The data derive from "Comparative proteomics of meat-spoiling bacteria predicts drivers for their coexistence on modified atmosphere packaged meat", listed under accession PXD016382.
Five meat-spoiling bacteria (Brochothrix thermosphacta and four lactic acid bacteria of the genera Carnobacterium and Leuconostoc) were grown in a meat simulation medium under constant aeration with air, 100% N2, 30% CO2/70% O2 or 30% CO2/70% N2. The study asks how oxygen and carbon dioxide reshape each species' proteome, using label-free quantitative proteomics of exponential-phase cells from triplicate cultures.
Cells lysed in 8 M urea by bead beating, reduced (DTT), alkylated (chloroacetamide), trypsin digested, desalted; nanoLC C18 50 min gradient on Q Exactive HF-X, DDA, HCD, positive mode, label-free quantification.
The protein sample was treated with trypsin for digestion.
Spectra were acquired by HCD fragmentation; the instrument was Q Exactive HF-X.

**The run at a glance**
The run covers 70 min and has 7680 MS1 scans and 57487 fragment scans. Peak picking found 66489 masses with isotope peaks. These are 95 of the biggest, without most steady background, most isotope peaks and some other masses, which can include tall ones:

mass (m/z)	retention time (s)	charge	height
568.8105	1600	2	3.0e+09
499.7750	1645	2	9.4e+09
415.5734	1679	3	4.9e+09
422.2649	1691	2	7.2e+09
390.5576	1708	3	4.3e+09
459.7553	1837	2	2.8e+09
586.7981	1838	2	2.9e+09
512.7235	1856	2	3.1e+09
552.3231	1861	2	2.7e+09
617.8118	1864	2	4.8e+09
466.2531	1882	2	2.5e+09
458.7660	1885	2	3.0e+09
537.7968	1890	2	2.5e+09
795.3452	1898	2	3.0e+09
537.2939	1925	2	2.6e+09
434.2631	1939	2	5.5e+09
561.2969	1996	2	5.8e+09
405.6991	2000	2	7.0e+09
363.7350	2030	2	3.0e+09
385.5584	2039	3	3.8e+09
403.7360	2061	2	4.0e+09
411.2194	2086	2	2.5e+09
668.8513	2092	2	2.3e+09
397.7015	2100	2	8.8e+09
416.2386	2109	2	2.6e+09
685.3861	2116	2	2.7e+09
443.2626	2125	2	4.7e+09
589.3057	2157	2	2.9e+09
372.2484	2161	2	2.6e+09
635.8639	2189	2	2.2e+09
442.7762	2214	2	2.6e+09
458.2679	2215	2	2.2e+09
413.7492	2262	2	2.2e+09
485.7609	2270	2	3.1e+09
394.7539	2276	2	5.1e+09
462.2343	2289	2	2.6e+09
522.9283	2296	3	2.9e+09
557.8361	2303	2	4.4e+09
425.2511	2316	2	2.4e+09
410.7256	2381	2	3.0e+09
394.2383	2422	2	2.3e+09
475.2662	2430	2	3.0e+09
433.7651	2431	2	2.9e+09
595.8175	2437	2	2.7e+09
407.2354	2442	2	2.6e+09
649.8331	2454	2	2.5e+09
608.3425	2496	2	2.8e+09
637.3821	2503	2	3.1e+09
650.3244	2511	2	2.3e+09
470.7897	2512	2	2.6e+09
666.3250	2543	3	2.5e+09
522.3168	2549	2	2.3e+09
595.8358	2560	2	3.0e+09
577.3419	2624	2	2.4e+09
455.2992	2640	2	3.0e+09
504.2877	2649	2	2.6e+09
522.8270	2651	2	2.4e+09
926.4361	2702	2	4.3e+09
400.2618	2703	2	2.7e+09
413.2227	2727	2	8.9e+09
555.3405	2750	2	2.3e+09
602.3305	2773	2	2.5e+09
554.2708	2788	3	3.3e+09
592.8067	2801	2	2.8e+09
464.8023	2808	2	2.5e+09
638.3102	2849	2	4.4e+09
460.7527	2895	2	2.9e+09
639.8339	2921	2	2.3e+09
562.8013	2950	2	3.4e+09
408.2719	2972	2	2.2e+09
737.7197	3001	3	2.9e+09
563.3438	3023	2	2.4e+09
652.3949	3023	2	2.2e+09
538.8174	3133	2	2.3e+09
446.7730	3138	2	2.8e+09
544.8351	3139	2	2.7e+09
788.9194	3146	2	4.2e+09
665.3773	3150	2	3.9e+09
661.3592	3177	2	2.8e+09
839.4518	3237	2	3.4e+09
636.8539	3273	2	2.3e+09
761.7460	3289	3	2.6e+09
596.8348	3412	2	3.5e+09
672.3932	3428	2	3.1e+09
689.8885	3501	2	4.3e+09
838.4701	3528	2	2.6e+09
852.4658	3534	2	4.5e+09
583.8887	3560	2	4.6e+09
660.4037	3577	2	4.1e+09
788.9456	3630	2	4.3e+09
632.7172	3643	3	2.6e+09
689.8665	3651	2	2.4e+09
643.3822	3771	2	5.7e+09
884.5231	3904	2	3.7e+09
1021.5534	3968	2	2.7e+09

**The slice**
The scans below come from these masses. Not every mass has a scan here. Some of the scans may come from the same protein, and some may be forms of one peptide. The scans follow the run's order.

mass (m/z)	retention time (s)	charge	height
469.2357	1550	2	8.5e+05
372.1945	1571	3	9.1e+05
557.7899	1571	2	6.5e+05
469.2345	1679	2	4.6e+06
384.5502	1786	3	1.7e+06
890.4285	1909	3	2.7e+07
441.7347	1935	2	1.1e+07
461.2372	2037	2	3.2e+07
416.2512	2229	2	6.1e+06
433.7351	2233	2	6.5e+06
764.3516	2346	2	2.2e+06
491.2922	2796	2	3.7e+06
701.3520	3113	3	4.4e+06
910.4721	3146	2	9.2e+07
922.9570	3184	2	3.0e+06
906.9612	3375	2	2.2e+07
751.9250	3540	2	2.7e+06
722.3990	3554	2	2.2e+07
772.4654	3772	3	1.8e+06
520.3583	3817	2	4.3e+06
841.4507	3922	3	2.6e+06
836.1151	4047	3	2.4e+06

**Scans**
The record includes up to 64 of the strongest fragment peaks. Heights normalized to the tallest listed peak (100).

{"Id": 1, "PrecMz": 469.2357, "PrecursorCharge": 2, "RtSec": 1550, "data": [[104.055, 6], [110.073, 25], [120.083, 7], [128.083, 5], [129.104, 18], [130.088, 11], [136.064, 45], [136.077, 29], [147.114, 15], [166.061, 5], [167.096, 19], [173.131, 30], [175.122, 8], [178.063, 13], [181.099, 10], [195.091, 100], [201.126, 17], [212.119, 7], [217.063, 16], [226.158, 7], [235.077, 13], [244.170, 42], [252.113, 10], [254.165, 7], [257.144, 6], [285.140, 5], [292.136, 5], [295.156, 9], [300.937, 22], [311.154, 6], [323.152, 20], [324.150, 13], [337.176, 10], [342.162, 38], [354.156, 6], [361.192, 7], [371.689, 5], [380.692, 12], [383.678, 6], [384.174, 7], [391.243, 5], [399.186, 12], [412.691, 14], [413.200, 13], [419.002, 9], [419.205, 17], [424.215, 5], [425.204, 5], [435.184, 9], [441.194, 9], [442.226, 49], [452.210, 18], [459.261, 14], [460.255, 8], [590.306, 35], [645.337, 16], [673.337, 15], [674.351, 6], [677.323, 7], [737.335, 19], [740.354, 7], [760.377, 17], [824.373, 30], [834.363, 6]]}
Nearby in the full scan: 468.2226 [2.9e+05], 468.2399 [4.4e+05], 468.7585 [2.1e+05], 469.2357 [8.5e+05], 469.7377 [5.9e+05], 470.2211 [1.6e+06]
Candidate: LSM[Oxidation]MSQPK
ID confidence: fairly confident
Protein: Membrane protein insertase YidC (oxaAA, A0A2X0SB37)
What each peak is:
ion	m/z
Imm-M	104.055
y1-H2O	129.104
y1-NH3	130.088
y1	147.114
a2	173.131
b2	201.126
y2-H2O	226.158
y2	244.170
y7-CH4SO^2	380.692
y7^2	412.691
y4	459.261
y5	590.306
y6-CH4SO	673.337
y6	737.335
y7-CH4SO	760.377
y7	824.373

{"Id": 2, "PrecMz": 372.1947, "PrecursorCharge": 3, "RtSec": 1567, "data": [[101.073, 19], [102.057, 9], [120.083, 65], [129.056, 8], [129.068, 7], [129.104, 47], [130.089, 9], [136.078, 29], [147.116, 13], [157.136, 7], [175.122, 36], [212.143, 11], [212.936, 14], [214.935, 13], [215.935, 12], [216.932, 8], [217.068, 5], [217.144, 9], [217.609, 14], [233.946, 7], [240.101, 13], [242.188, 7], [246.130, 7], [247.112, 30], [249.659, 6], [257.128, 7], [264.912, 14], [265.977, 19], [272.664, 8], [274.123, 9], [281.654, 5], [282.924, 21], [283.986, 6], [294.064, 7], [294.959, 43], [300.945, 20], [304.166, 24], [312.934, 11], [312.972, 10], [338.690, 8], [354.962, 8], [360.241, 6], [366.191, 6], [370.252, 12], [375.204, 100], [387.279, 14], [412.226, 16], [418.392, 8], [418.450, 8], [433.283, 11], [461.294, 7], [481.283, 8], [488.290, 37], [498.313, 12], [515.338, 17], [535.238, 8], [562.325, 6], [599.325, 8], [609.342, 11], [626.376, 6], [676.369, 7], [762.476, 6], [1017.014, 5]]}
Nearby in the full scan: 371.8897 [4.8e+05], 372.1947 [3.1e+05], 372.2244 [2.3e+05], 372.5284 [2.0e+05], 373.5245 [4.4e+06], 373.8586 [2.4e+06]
Candidate: QYFNEGTKK
ID confidence: confident
Protein: ABC transporter ATP-binding protein (oppF, A0A1D2KE04)
What each peak is:
ion	m/z
a1	101.073
Imm-E	102.057
Imm-F	120.083
y1-H2O	129.104
y1-NH3	130.089
Imm-Y	136.078
y1	147.116
y4^2	217.144
y5-H2O^2	272.664
b2-H2O	274.123
y6^2	338.690
p-H2O^3	366.191
y7^2	412.226
y4	433.283
b4-H2O	535.238
y5	562.325
y6	676.369

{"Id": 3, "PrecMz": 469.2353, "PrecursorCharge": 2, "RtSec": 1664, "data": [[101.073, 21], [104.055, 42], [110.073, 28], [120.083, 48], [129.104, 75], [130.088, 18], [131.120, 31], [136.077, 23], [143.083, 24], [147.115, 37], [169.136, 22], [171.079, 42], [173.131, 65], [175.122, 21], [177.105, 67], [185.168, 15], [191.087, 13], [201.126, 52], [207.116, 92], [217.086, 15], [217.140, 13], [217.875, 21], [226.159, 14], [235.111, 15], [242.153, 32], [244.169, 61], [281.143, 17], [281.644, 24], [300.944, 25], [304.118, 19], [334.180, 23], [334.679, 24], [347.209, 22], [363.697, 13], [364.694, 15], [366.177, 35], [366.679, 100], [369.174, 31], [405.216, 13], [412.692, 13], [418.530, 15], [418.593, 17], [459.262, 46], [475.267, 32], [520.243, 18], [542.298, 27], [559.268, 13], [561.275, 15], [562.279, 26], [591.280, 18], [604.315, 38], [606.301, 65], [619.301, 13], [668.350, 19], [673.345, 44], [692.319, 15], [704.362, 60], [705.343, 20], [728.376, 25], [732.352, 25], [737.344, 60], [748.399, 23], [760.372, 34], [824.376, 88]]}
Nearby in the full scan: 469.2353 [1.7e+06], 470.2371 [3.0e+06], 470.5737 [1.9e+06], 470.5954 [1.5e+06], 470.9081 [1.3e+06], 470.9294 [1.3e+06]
Same precursor as scan 1, but 2 min later. A modification may sit on another residue here, which would move the fragments between the two sites. The peaks in common include scan 1's b2, y1, y2, y4, y6, y7 and y7^2.
Candidate: LSMM[Oxidation]SQPK
ID confidence: confident
Protein: Membrane protein insertase YidC (oxaAA, A0A2X0SB37)
What each peak is:
ion	m/z
Imm-Q	101.073
Imm-M	104.055
y1-H2O	129.104
y1-NH3	130.088
y1	147.115
a2	173.131
b2	201.126
y2-H2O	226.159
y2	244.169
y6^2	369.174
y7^2	412.692
y4	459.262
y5-CH4SO	542.298
y5	606.301
y6-CH4SO	673.345
y6	737.344
y7-CH4SO	760.372
y7	824.376

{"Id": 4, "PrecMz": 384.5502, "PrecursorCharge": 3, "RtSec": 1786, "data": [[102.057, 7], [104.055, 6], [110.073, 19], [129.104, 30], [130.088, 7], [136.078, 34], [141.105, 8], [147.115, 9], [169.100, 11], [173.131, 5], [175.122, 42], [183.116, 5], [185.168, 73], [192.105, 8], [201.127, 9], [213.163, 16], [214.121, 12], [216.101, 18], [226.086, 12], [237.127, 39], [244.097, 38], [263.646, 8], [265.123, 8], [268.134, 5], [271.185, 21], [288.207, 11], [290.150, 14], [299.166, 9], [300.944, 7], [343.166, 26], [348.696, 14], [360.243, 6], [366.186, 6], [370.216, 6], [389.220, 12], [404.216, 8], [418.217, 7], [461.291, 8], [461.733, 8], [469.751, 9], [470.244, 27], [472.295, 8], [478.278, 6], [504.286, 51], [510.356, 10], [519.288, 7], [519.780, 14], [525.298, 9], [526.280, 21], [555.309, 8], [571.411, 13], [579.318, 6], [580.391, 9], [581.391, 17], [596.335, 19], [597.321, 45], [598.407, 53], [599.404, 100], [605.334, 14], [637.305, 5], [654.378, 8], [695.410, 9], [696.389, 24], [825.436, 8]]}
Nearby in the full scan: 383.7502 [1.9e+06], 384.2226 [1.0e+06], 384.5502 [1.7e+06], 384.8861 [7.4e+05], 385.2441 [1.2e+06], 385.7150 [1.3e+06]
Candidate: IVNEVAHVN[Deamidated]R
ID confidence: confident
Protein: GMP synthase [glutamine-hydrolyzing] (guaA, A0A1D2LS55)
What each peak is:
ion	m/z
Imm-E	102.057
Imm-H	110.073
y1	175.122
a2	185.168
b2	213.163
y4^2	263.646
y2	290.150
y5^2	299.166
int. VNE	343.166
y6^2	348.696
y3	389.220
y7-H2O^2	404.216
y8-NH3^2	461.733
y8^2	470.244
y9^2	519.780
y4	526.280
y5	597.321
y6	696.389
y7	825.436

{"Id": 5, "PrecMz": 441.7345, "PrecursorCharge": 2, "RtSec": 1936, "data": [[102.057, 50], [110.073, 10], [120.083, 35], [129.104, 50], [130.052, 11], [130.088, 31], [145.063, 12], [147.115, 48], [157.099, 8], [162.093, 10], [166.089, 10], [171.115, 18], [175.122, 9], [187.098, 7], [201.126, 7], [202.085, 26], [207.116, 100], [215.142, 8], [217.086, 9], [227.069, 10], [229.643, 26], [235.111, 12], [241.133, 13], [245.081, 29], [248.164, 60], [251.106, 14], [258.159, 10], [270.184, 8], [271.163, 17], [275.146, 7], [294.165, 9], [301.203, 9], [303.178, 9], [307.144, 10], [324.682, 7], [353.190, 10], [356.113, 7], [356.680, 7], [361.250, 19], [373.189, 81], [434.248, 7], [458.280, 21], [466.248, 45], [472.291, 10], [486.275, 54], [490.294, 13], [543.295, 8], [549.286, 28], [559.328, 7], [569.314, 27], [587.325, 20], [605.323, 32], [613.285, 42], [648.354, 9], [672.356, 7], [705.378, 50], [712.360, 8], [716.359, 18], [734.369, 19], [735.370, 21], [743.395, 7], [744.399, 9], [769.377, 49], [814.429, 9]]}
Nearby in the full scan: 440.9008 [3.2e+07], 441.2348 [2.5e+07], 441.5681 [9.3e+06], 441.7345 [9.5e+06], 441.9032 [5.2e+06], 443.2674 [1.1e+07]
Candidate: IGVM[Oxidation]YAGR
ID confidence: fairly confident
Protein: ABC transporter ATP-binding protein (oppF, A0A1D2KE04)
What each peak is:
ion	m/z
b2	171.115
y1	175.122
b3	270.184
y5-CH4SO^2	275.146
y3	303.178
y5^2	307.144
y6-CH4SO^2	324.682
y6^2	356.680
y4	466.248
y5-CH4SO	549.286
y5	613.285
y6-CH4SO	648.354
y7-CH4SO	705.378
y6	712.360
y7	769.377
Probable second peptide in the scan: TRDLTEDELTK, charge 3, m/z 440.90; its peaks: y1 147.115, y2 248.164, b2 258.159, y3 361.250, b3 373.189, b4 486.275, y4 490.294, b5 587.325, y5 605.323, y6 734.369

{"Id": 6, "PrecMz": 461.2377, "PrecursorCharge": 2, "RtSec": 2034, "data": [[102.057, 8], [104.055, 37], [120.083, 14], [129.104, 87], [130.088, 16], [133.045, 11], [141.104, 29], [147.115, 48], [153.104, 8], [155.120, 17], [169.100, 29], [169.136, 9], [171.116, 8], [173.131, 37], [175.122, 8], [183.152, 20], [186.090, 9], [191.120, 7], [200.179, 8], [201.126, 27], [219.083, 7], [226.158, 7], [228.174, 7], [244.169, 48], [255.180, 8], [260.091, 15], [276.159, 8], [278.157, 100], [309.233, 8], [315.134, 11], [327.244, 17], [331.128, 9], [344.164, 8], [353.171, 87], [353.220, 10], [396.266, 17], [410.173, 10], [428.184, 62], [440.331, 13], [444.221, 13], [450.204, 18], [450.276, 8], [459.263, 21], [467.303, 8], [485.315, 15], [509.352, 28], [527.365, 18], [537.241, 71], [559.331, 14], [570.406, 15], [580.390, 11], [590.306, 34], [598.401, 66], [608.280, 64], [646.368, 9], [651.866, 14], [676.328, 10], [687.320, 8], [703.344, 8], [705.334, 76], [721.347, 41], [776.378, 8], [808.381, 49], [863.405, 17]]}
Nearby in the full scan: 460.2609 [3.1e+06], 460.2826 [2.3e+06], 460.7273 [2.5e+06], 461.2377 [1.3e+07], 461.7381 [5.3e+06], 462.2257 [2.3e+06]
Compared with scan 3, this peptide measures about 16.00 Da lighter. Shared peaks include that scan's b2, y1, y2 and y4. Moved by the same mass: that scan's y5 to 590.306, y6 to 721.347, y7 to 808.381.
Candidate: LSMMSQPK
ID confidence: confident
Protein: Membrane protein insertase YidC (oxaAA, A0A2X0SB37)
What each peak is:
ion	m/z
Imm-M	104.055
y1-H2O	129.104
y1-NH3	130.088
y1	147.115
a2	173.131
b2	201.126
y2-H2O	226.158
y2	244.169
y4	459.263
y5	590.306
y6	721.347
y7	808.381

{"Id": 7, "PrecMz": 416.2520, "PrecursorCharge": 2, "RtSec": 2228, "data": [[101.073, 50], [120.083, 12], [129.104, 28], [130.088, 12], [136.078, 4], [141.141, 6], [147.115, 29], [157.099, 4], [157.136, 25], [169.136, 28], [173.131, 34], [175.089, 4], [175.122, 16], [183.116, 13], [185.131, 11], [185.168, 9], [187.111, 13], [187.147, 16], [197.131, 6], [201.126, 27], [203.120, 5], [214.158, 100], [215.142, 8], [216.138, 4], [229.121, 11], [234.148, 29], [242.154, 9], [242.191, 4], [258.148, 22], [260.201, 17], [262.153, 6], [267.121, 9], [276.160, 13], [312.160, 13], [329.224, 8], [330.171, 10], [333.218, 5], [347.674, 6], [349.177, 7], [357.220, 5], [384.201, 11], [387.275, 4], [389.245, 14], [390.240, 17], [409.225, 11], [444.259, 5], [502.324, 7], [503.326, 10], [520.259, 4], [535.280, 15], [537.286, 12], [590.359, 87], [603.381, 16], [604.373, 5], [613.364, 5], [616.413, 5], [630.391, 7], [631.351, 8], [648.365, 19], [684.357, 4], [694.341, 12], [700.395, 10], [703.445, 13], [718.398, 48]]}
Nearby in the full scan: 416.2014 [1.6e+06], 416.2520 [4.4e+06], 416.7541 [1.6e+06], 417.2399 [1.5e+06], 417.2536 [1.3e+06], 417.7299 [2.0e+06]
Candidate: IDTLIEK
ID confidence: confident
Protein: Uncharacterized protein (BTBSAS_80103, A0A2X0QRE6)
What each peak is:
ion	m/z
y1-H2O	129.104
y1-NH3	130.088
y1	147.115
a2	201.126
b2	229.121
y2-H2O	258.148
y2	276.160
b3-H2O	312.160
b3	330.171
y3	389.245
y5	603.381
y6-H2O	700.395

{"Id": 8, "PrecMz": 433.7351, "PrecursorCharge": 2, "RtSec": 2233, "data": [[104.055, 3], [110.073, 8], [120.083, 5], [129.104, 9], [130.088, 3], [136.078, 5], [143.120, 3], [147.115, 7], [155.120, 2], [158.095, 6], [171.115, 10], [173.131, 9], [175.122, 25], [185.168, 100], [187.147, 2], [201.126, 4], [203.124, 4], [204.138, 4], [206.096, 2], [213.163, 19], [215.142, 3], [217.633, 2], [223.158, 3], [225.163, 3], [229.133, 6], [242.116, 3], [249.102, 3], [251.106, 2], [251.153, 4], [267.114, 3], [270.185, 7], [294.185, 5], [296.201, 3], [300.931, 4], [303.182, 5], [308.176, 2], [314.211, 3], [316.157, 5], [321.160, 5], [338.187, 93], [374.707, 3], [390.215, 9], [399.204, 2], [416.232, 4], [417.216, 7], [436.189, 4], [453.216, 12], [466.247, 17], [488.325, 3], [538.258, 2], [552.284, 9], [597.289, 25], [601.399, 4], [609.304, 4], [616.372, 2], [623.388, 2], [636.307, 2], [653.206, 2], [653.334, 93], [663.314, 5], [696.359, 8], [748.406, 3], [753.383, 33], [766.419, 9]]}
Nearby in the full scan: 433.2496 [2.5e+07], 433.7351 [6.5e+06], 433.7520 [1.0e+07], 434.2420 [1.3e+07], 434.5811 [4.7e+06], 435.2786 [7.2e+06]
Against scan 5, this peptide measures about 16.00 Da lighter. Shared peaks include scan 5's b2, b3, y1, y3 and y4. Moved by the same mass: that scan's y5 to 597.289, y6 to 696.359, y7 to 753.383.
Candidate: IGVMYAGR
ID confidence: fairly confident
Protein: ABC transporter ATP-binding protein (oppF, A0A1D2KE04)
What each peak is:
ion	m/z
Imm-M	104.055
Imm-Y	136.078
a2	143.120
y1-NH3	158.095
b2	171.115
y1	175.122
b3	270.185
y3	303.182
y4	466.247
y5	597.289
y6	696.359
y7	753.383

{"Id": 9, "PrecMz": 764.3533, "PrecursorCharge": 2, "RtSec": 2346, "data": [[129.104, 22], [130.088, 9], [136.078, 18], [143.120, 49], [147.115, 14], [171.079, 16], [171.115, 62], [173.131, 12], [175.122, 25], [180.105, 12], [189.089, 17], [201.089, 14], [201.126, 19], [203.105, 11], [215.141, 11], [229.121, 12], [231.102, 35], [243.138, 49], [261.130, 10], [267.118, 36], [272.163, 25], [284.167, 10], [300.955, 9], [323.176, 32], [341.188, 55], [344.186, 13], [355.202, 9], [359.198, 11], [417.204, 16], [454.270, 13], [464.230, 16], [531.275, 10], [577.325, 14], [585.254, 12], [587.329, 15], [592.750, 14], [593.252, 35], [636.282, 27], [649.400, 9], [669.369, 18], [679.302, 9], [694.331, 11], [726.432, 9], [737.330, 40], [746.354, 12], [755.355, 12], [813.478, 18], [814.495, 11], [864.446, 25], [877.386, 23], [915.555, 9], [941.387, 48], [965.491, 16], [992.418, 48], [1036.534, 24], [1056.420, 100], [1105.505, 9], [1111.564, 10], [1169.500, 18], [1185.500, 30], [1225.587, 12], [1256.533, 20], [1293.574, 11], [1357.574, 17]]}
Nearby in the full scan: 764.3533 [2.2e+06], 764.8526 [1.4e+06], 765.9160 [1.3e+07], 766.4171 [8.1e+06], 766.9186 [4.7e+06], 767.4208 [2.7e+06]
Candidate: AVTSIDGM[Oxidation]TGDW[Dioxidation]AR
ID confidence: fairly confident
Protein: GMP synthase [glutamine-hydrolyzing] (guaA, A0A1D2LS55)
What each peak is:
ion	m/z
a2	143.120
b2	171.115
y1	175.122
b3	272.163
b4-H2O	341.188
b4	359.198
int. TSID	417.204
b5-H2O	454.270
y3	464.230
y10^2	585.254
y5	636.282
y12^2	679.302
y6	737.330
y8-CH4SO	877.386
y8	941.387
y9-CH4SO	992.418
y9	1056.420
y10-CH4SO	1105.505
y10	1169.500
y11	1256.533
y12	1357.574

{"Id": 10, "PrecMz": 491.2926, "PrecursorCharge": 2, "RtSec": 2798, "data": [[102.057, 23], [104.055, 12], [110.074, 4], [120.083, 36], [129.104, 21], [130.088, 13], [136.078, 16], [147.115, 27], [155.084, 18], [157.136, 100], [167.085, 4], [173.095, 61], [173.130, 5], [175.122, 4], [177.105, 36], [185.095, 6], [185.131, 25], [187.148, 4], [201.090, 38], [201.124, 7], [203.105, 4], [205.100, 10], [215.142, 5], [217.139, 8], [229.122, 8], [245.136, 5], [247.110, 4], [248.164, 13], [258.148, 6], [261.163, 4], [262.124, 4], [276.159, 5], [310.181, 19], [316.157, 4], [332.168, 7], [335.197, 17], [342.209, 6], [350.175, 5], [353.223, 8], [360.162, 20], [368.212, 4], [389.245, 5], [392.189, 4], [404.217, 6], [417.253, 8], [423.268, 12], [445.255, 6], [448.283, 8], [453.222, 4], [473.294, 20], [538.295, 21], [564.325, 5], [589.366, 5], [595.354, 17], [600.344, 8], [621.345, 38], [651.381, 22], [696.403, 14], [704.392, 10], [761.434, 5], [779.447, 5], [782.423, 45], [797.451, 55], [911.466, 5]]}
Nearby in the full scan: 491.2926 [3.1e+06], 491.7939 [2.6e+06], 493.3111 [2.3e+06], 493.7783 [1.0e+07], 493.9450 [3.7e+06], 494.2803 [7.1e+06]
Candidate: AITTFLSTK
ID confidence: confident
Protein: Membrane protein insertase YidC (oxaAA, A0A2X0SB37)
What each peak is:
ion	m/z
Imm-F	120.083
y1-H2O	129.104
y1-NH3	130.088
y1	147.115
a2	157.136
b2	185.131
y2	248.164
int. TTF-H2O	332.168
y3	335.197
int. TTF	350.175
y4	448.283
y5	595.354
y6	696.403
y7-H2O	779.447
y7	797.451

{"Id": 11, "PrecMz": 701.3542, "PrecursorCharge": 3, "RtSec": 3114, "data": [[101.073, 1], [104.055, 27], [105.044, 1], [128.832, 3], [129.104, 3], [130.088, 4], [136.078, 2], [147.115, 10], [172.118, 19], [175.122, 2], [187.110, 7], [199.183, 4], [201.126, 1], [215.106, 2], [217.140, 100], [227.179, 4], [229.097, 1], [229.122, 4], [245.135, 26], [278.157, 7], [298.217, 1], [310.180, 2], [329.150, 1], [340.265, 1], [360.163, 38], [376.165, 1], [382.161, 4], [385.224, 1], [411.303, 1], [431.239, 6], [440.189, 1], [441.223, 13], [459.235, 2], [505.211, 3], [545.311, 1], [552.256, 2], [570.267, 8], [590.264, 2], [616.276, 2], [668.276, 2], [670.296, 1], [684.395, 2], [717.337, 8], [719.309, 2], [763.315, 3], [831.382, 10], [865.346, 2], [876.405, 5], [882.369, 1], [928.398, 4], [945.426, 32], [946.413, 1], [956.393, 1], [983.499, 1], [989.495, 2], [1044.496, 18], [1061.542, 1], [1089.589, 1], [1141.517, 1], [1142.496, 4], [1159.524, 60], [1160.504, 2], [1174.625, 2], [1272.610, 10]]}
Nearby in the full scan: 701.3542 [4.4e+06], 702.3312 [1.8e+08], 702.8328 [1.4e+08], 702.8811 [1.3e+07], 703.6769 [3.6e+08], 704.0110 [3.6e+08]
Candidate: DRDTQM[Oxidation]LLQQETMALYK via the M+2 peak
ID confidence: fairly confident
Protein: Membrane protein insertase YidC (oxaAA, A0A2X0SB37)
What each peak is:
ion	m/z
Imm-Q	101.073
Imm-M	104.055
y1-H2O	129.104
y1-NH3	130.088
Imm-Y	136.078
y1	147.115
y2	310.180
b6^2	382.161
b5	616.276
b6	763.315
b7	876.405
y8	983.499
b8	989.495

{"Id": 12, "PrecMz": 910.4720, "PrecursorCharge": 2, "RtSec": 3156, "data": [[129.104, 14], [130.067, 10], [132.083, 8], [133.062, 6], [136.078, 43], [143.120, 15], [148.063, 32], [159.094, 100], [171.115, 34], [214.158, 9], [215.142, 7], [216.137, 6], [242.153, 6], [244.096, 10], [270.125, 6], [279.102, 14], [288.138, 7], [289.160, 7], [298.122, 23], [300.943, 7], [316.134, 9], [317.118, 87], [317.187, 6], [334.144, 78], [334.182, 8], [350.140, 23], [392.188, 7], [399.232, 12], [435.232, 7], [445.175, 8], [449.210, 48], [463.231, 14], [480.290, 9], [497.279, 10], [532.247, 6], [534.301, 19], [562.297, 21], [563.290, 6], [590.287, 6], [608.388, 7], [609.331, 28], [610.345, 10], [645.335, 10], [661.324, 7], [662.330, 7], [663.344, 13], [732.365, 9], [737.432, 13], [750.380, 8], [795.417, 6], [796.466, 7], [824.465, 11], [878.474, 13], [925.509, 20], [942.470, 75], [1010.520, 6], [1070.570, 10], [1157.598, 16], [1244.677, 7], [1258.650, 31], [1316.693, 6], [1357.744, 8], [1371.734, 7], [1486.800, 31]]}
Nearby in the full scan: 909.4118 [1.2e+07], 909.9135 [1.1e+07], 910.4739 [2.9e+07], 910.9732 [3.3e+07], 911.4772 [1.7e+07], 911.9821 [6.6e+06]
Candidate: VAYDITSKPPATIEWE
ID confidence: confident
Protein: GMP synthase [glutamine-hydrolyzing] (guaA, A0A1D2LS55)
What each peak is:
ion	m/z
Imm-Y	136.078
a2	143.120
y1	148.063
Imm-W	159.094
b2	171.115
int. IT	215.142
int. SK	216.137
int. YD	279.102
y2-H2O	316.134
int. TSK	317.187
y2	334.144
b3	334.182
int. AYD	350.140
int. YDI	392.188
y3-H2O	445.175
b4	449.210
int. PPATI	480.290
a5	534.301
b5	562.297
int. PPATIE	609.331
b6-H2O	645.335
b6	663.344
b7-H2O	732.365
b7	750.380
b8	878.474
y8	942.470
y9	1070.570
y10	1157.598
b12	1244.677
y11	1258.650
b13	1357.744
y12	1371.734
b14	1486.800

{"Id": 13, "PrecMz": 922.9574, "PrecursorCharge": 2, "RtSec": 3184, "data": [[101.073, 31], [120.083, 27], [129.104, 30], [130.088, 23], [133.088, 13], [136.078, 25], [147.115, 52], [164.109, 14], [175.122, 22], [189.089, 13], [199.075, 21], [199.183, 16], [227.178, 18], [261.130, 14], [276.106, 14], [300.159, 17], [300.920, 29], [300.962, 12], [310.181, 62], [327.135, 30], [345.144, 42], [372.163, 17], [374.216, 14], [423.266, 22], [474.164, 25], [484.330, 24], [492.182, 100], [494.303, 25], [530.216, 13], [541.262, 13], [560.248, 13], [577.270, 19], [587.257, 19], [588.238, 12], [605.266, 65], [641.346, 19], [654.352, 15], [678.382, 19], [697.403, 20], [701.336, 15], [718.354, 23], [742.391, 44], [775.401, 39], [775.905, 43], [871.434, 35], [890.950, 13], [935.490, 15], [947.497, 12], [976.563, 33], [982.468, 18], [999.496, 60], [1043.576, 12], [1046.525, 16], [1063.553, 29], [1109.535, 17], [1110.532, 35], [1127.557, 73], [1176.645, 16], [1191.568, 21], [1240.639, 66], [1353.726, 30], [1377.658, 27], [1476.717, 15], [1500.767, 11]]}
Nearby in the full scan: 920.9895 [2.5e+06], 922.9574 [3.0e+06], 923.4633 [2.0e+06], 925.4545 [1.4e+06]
Candidate: DTQM[Oxidation]LLQQETM[Oxidation]ALYK
ID confidence: confident
Protein: Membrane protein insertase YidC (oxaAA, A0A2X0SB37)
What each peak is:
ion	m/z
Imm-Q	101.073
y1-H2O	129.104
y1-NH3	130.088
Imm-Y	136.078
y1	147.115
a2	189.089
b2-H2O	199.075
int. LL-CO	199.183
int. LL	227.178
int. M[Oxidation]L	261.130
int. QM[Oxidation]	276.106
y2	310.181
b3-H2O	327.135
b3	345.144
int. M[Oxidation]LL	374.216
y3	423.266
b4	492.182
y4	494.303
a5	577.270
b5-H2O	587.257
b5-NH3	588.238
b5	605.266
y5	641.346
b6-CH4SO	654.352
b6	718.354
y6	742.391
y7	871.434
p-CH4SO^2	890.950
y8-CH4SO	935.490
y8-NH3	982.468
y8	999.496
y9-CH4SO	1063.553
y9-H2O	1109.535
y9-NH3	1110.532
y9	1127.557
y10-CH4SO	1176.645
y10	1240.639
y11	1353.726
y12	1500.767

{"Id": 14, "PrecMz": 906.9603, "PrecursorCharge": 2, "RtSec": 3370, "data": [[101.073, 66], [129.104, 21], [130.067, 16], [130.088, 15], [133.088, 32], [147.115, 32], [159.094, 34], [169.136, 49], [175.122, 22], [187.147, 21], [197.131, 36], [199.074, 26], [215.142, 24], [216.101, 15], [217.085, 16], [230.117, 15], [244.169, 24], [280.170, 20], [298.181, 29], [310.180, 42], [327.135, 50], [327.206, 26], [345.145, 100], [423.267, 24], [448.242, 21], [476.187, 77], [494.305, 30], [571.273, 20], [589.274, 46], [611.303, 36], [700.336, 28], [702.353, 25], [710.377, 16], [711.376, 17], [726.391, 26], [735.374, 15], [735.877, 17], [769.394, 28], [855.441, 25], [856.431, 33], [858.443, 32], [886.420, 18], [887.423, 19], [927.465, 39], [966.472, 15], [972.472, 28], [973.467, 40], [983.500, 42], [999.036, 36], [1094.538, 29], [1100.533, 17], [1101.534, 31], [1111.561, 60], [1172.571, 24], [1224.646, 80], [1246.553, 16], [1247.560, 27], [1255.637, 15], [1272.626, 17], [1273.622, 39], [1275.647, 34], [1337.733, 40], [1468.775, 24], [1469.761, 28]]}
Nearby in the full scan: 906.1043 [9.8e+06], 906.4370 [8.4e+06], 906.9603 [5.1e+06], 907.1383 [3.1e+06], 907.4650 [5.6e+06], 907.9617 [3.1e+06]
Compared with scan 13, the neutral mass is about 31.99 Da lighter. The peaks in common include that scan's b3, y1, y2, y3 and y4. Shifted by that mass: that scan's y12 to 1468.775.
Candidate: DTQMLLQQETMALYK
ID confidence: confident
Protein: Membrane protein insertase YidC (oxaAA, A0A2X0SB37)
What each peak is:
ion	m/z
Imm-Q	101.073
y1-H2O	129.104
y1-NH3	130.088
y1	147.115
b2-H2O	199.074
b2	217.085
int. TQ	230.117
y2	310.180
b3-H2O	327.135
b3	345.145
y3	423.267
b4	476.187
y4	494.305
b5	589.274
b6	702.353
y6	726.391
y7	855.441
y8-NH3	966.472
y8	983.500
y9-NH3	1094.538
y9	1111.561
y10	1224.646
y11	1337.733
y12	1468.775

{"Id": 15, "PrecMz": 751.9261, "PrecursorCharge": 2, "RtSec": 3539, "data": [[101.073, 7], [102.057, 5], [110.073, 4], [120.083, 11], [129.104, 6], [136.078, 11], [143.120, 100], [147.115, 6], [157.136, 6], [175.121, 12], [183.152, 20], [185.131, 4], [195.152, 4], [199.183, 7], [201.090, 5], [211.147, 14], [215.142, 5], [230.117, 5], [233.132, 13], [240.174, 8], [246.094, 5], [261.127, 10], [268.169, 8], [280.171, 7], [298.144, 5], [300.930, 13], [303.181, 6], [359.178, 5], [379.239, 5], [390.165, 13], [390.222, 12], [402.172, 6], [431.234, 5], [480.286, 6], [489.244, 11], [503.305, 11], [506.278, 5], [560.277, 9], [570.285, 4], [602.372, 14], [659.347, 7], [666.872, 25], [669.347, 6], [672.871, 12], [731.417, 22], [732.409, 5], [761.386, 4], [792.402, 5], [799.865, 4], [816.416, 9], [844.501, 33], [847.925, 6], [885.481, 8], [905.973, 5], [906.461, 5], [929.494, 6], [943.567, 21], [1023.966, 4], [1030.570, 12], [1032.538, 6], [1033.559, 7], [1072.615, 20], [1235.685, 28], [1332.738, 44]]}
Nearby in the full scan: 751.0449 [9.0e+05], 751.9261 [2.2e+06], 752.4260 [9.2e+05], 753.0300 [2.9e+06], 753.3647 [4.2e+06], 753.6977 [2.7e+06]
Candidate: [Carbamidomethyl]-IPYEVLEVISQR
ID confidence: fairly confident
Protein: GMP synthase [glutamine-hydrolyzing] (guaA, A0A1D2LS55)
What each peak is:
ion	m/z
Imm-Q	101.073
Imm-E	102.057
Imm-Y	136.078
a1	143.120
y1	175.121
int. PY-CO	233.132
a2	240.174
int. PY	261.127
b2	268.169
y2	303.181
y3	390.222
b3	431.234
int. PYEV	489.244
y4	503.305
b4	560.277
y5	602.372
b5	659.347
y11^2	666.872
y6	731.417
y7	844.501
y8	943.567
y9	1072.615
y10	1235.685
y11	1332.738

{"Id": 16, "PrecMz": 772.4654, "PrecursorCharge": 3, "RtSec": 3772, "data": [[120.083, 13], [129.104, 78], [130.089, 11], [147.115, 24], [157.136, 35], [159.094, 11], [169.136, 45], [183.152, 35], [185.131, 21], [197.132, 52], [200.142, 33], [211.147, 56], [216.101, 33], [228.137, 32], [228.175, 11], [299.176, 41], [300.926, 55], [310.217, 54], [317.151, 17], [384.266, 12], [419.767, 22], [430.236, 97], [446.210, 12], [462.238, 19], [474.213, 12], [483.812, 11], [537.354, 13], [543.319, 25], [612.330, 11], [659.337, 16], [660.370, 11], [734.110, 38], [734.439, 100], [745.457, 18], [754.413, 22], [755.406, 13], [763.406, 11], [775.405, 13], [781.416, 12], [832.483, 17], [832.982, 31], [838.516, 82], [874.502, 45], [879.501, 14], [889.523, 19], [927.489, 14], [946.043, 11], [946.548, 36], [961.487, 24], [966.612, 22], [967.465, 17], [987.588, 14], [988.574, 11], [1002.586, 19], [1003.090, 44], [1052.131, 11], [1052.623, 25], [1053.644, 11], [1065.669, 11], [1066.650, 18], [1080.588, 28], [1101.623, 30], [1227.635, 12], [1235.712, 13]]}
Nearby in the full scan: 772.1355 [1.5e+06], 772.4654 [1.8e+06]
Candidate: none found

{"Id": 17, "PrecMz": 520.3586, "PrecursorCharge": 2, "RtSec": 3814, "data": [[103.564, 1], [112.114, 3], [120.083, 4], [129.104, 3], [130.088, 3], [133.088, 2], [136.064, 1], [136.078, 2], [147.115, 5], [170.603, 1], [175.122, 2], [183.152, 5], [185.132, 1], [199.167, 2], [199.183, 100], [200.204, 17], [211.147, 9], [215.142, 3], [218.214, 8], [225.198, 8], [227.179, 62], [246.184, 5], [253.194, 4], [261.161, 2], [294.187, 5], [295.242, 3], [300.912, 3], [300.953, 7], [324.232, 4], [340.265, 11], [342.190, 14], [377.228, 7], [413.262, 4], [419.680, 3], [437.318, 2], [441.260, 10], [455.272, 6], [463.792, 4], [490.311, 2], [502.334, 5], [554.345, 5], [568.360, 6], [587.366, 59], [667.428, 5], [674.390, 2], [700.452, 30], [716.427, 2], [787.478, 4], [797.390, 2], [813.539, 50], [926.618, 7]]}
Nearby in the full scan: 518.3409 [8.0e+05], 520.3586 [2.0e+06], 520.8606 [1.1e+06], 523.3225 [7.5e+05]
Candidate: LLILPLMVK
ID confidence: confident
Protein: Membrane protein insertase YidC (oxaAA, A0A2X0SB37)
What each peak is:
ion	m/z
y1-H2O	129.104
y1-NH3	130.088
y1	147.115
int. LP-CO	183.152
a2	199.183
int. LP	211.147
b2	227.179
y2	246.184
y5^2	294.187
int. ILP	324.232
b3	340.265
int. PLM	342.190
y3	377.228
int. LILP	437.318
int. PLMV	441.260
int. LPLM	455.272
y4	490.311
y5	587.366
y6	700.452
y7	813.539
y8	926.618

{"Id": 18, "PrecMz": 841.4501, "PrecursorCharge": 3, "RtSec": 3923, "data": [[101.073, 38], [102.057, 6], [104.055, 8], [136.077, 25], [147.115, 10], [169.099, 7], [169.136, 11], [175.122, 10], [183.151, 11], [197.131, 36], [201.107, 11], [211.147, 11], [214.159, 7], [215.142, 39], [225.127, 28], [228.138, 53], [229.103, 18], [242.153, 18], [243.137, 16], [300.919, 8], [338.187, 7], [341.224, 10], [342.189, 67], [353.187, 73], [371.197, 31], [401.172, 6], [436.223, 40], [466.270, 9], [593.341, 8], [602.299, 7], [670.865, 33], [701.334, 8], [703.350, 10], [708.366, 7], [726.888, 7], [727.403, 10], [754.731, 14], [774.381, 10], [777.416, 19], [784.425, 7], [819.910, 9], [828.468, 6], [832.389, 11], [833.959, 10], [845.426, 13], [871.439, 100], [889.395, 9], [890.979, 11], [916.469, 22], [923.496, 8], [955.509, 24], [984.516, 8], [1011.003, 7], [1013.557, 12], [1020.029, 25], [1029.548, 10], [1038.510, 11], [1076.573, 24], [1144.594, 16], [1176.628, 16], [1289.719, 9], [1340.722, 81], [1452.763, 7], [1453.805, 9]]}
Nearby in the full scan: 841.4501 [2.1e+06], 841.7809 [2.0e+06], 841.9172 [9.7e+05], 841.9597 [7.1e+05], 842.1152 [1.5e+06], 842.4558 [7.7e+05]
Candidate: ELQLEENLTYLFIAHDLSM[Oxidation]VK
ID confidence: confident
Protein: ABC transporter ATP-binding protein (oppF, A0A1D2KE04)
What each peak is:
ion	m/z
Imm-Q	101.073
a1	102.057
Imm-M	104.055
Imm-Y	136.077
y1	147.115
a2	215.142
b2-H2O	225.127
b2	243.137
b3-H2O	353.187
b3	371.197
b4-H2O	466.270
y5	593.341
y6	708.366
y12^2	726.888
y13^2	777.416
y14^2	833.959
y7	845.426
y15^2	890.979
y8	916.469
y16^2	955.509
y17-H2O^2	1011.003
y17^2	1020.029
y9	1029.548
y18^2	1076.573
y10	1176.628
y11	1289.719
y12	1452.763

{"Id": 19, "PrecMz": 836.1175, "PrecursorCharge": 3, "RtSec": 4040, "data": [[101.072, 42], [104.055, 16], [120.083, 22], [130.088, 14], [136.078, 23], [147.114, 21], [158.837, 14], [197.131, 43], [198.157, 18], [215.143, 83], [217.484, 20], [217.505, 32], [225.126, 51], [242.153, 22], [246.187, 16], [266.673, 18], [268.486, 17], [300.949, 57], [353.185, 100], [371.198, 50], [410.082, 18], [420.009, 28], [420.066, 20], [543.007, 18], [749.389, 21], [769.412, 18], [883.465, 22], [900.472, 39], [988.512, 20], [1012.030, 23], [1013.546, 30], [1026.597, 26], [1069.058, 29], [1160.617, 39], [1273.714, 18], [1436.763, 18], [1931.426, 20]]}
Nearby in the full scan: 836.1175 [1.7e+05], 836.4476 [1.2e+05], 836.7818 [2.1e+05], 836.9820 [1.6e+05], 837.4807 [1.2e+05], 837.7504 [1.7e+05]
Against scan 18, this peptide measures about 16.00 Da lighter. Recurring here: that scan's b3 and y1. Moved by the same mass: that scan's y8 to 900.472, y9 to 1013.546, y10 to 1160.617, y11 to 1273.714, y12 to 1436.763.
Candidate: ELQLEENLTYLFIAHDLSMVK
ID confidence: fairly confident
Protein: ABC transporter ATP-binding protein (oppF, A0A1D2KE04)
What each peak is:
ion	m/z
Imm-Q	101.072
Imm-M	104.055
Imm-F	120.083
y1-NH3	130.088
Imm-Y	136.078
y1	147.114
a2	215.143
b2-H2O	225.126
int. LQ	242.153
y2	246.187
b3-H2O	353.185
b3	371.198
y13^2	769.412
y8	900.472
y17^2	1012.030
y9	1013.546
y10	1160.617
y11	1273.714
y12	1436.763

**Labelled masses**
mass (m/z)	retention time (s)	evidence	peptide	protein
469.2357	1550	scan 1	LSM[Oxidation]MSQPK	oxaAA
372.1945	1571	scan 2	QYFNEGTKK	oppF
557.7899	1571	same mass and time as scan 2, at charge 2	QYFNEGTKK	oppF
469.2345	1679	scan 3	LSMM[Oxidation]SQPK	oxaAA
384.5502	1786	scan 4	IVNEVAHVN[Deamidated]R	guaA
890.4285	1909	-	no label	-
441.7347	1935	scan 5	IGVM[Oxidation]YAGR	oppF
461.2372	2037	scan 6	LSMMSQPK	oxaAA
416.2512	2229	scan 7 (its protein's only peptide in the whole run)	IDTLIEK	Uncharacterized protein (A0A2X0QRE6) (rests on one peptide)
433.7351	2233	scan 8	IGVMYAGR	oppF
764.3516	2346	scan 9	AVTSIDGM[Oxidation]TGDW[Dioxidation]AR	guaA
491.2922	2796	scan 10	AITTFLSTK	oxaAA
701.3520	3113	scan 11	DRDTQM[Oxidation]LLQQETMALYK via the M+2 peak	oxaAA
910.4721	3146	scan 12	VAYDITSKPPATIEWE	guaA
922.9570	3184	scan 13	DTQM[Oxidation]LLQQETM[Oxidation]ALYK	oxaAA
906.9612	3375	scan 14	DTQMLLQQETMALYK	oxaAA
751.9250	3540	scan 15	[Carbamidomethyl]-IPYEVLEVISQR	guaA
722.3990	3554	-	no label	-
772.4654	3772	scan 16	no label	-
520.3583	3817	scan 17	LLILPLMVK	oxaAA
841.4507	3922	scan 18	ELQLEENLTYLFIAHDLSM[Oxidation]VK	oppF
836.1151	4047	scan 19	ELQLEENLTYLFIAHDLSMVK	oppF

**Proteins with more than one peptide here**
- Scans 1, 3, 6, 10, 11, 13, 14 and 17: 5 peptides of Membrane protein insertase YidC (oxaAA, A0A2X0SB37). These scans cover residues 78-86, 112-128 and 185-201 of its 295 residues.
- Scans 2, 5, 8, 18 and 19: 3 peptides of ABC transporter ATP-binding protein (oppF, A0A1D2KE04). These scans cover residues 16-24, 199-219 and 225-232 of its 322 residues.
- Scans 4, 9, 12 and 15: 4 peptides of GMP synthase [glutamine-hydrolyzing] (guaA, A0A1D2LS55). These scans cover residues 460-511 of its 511 residues.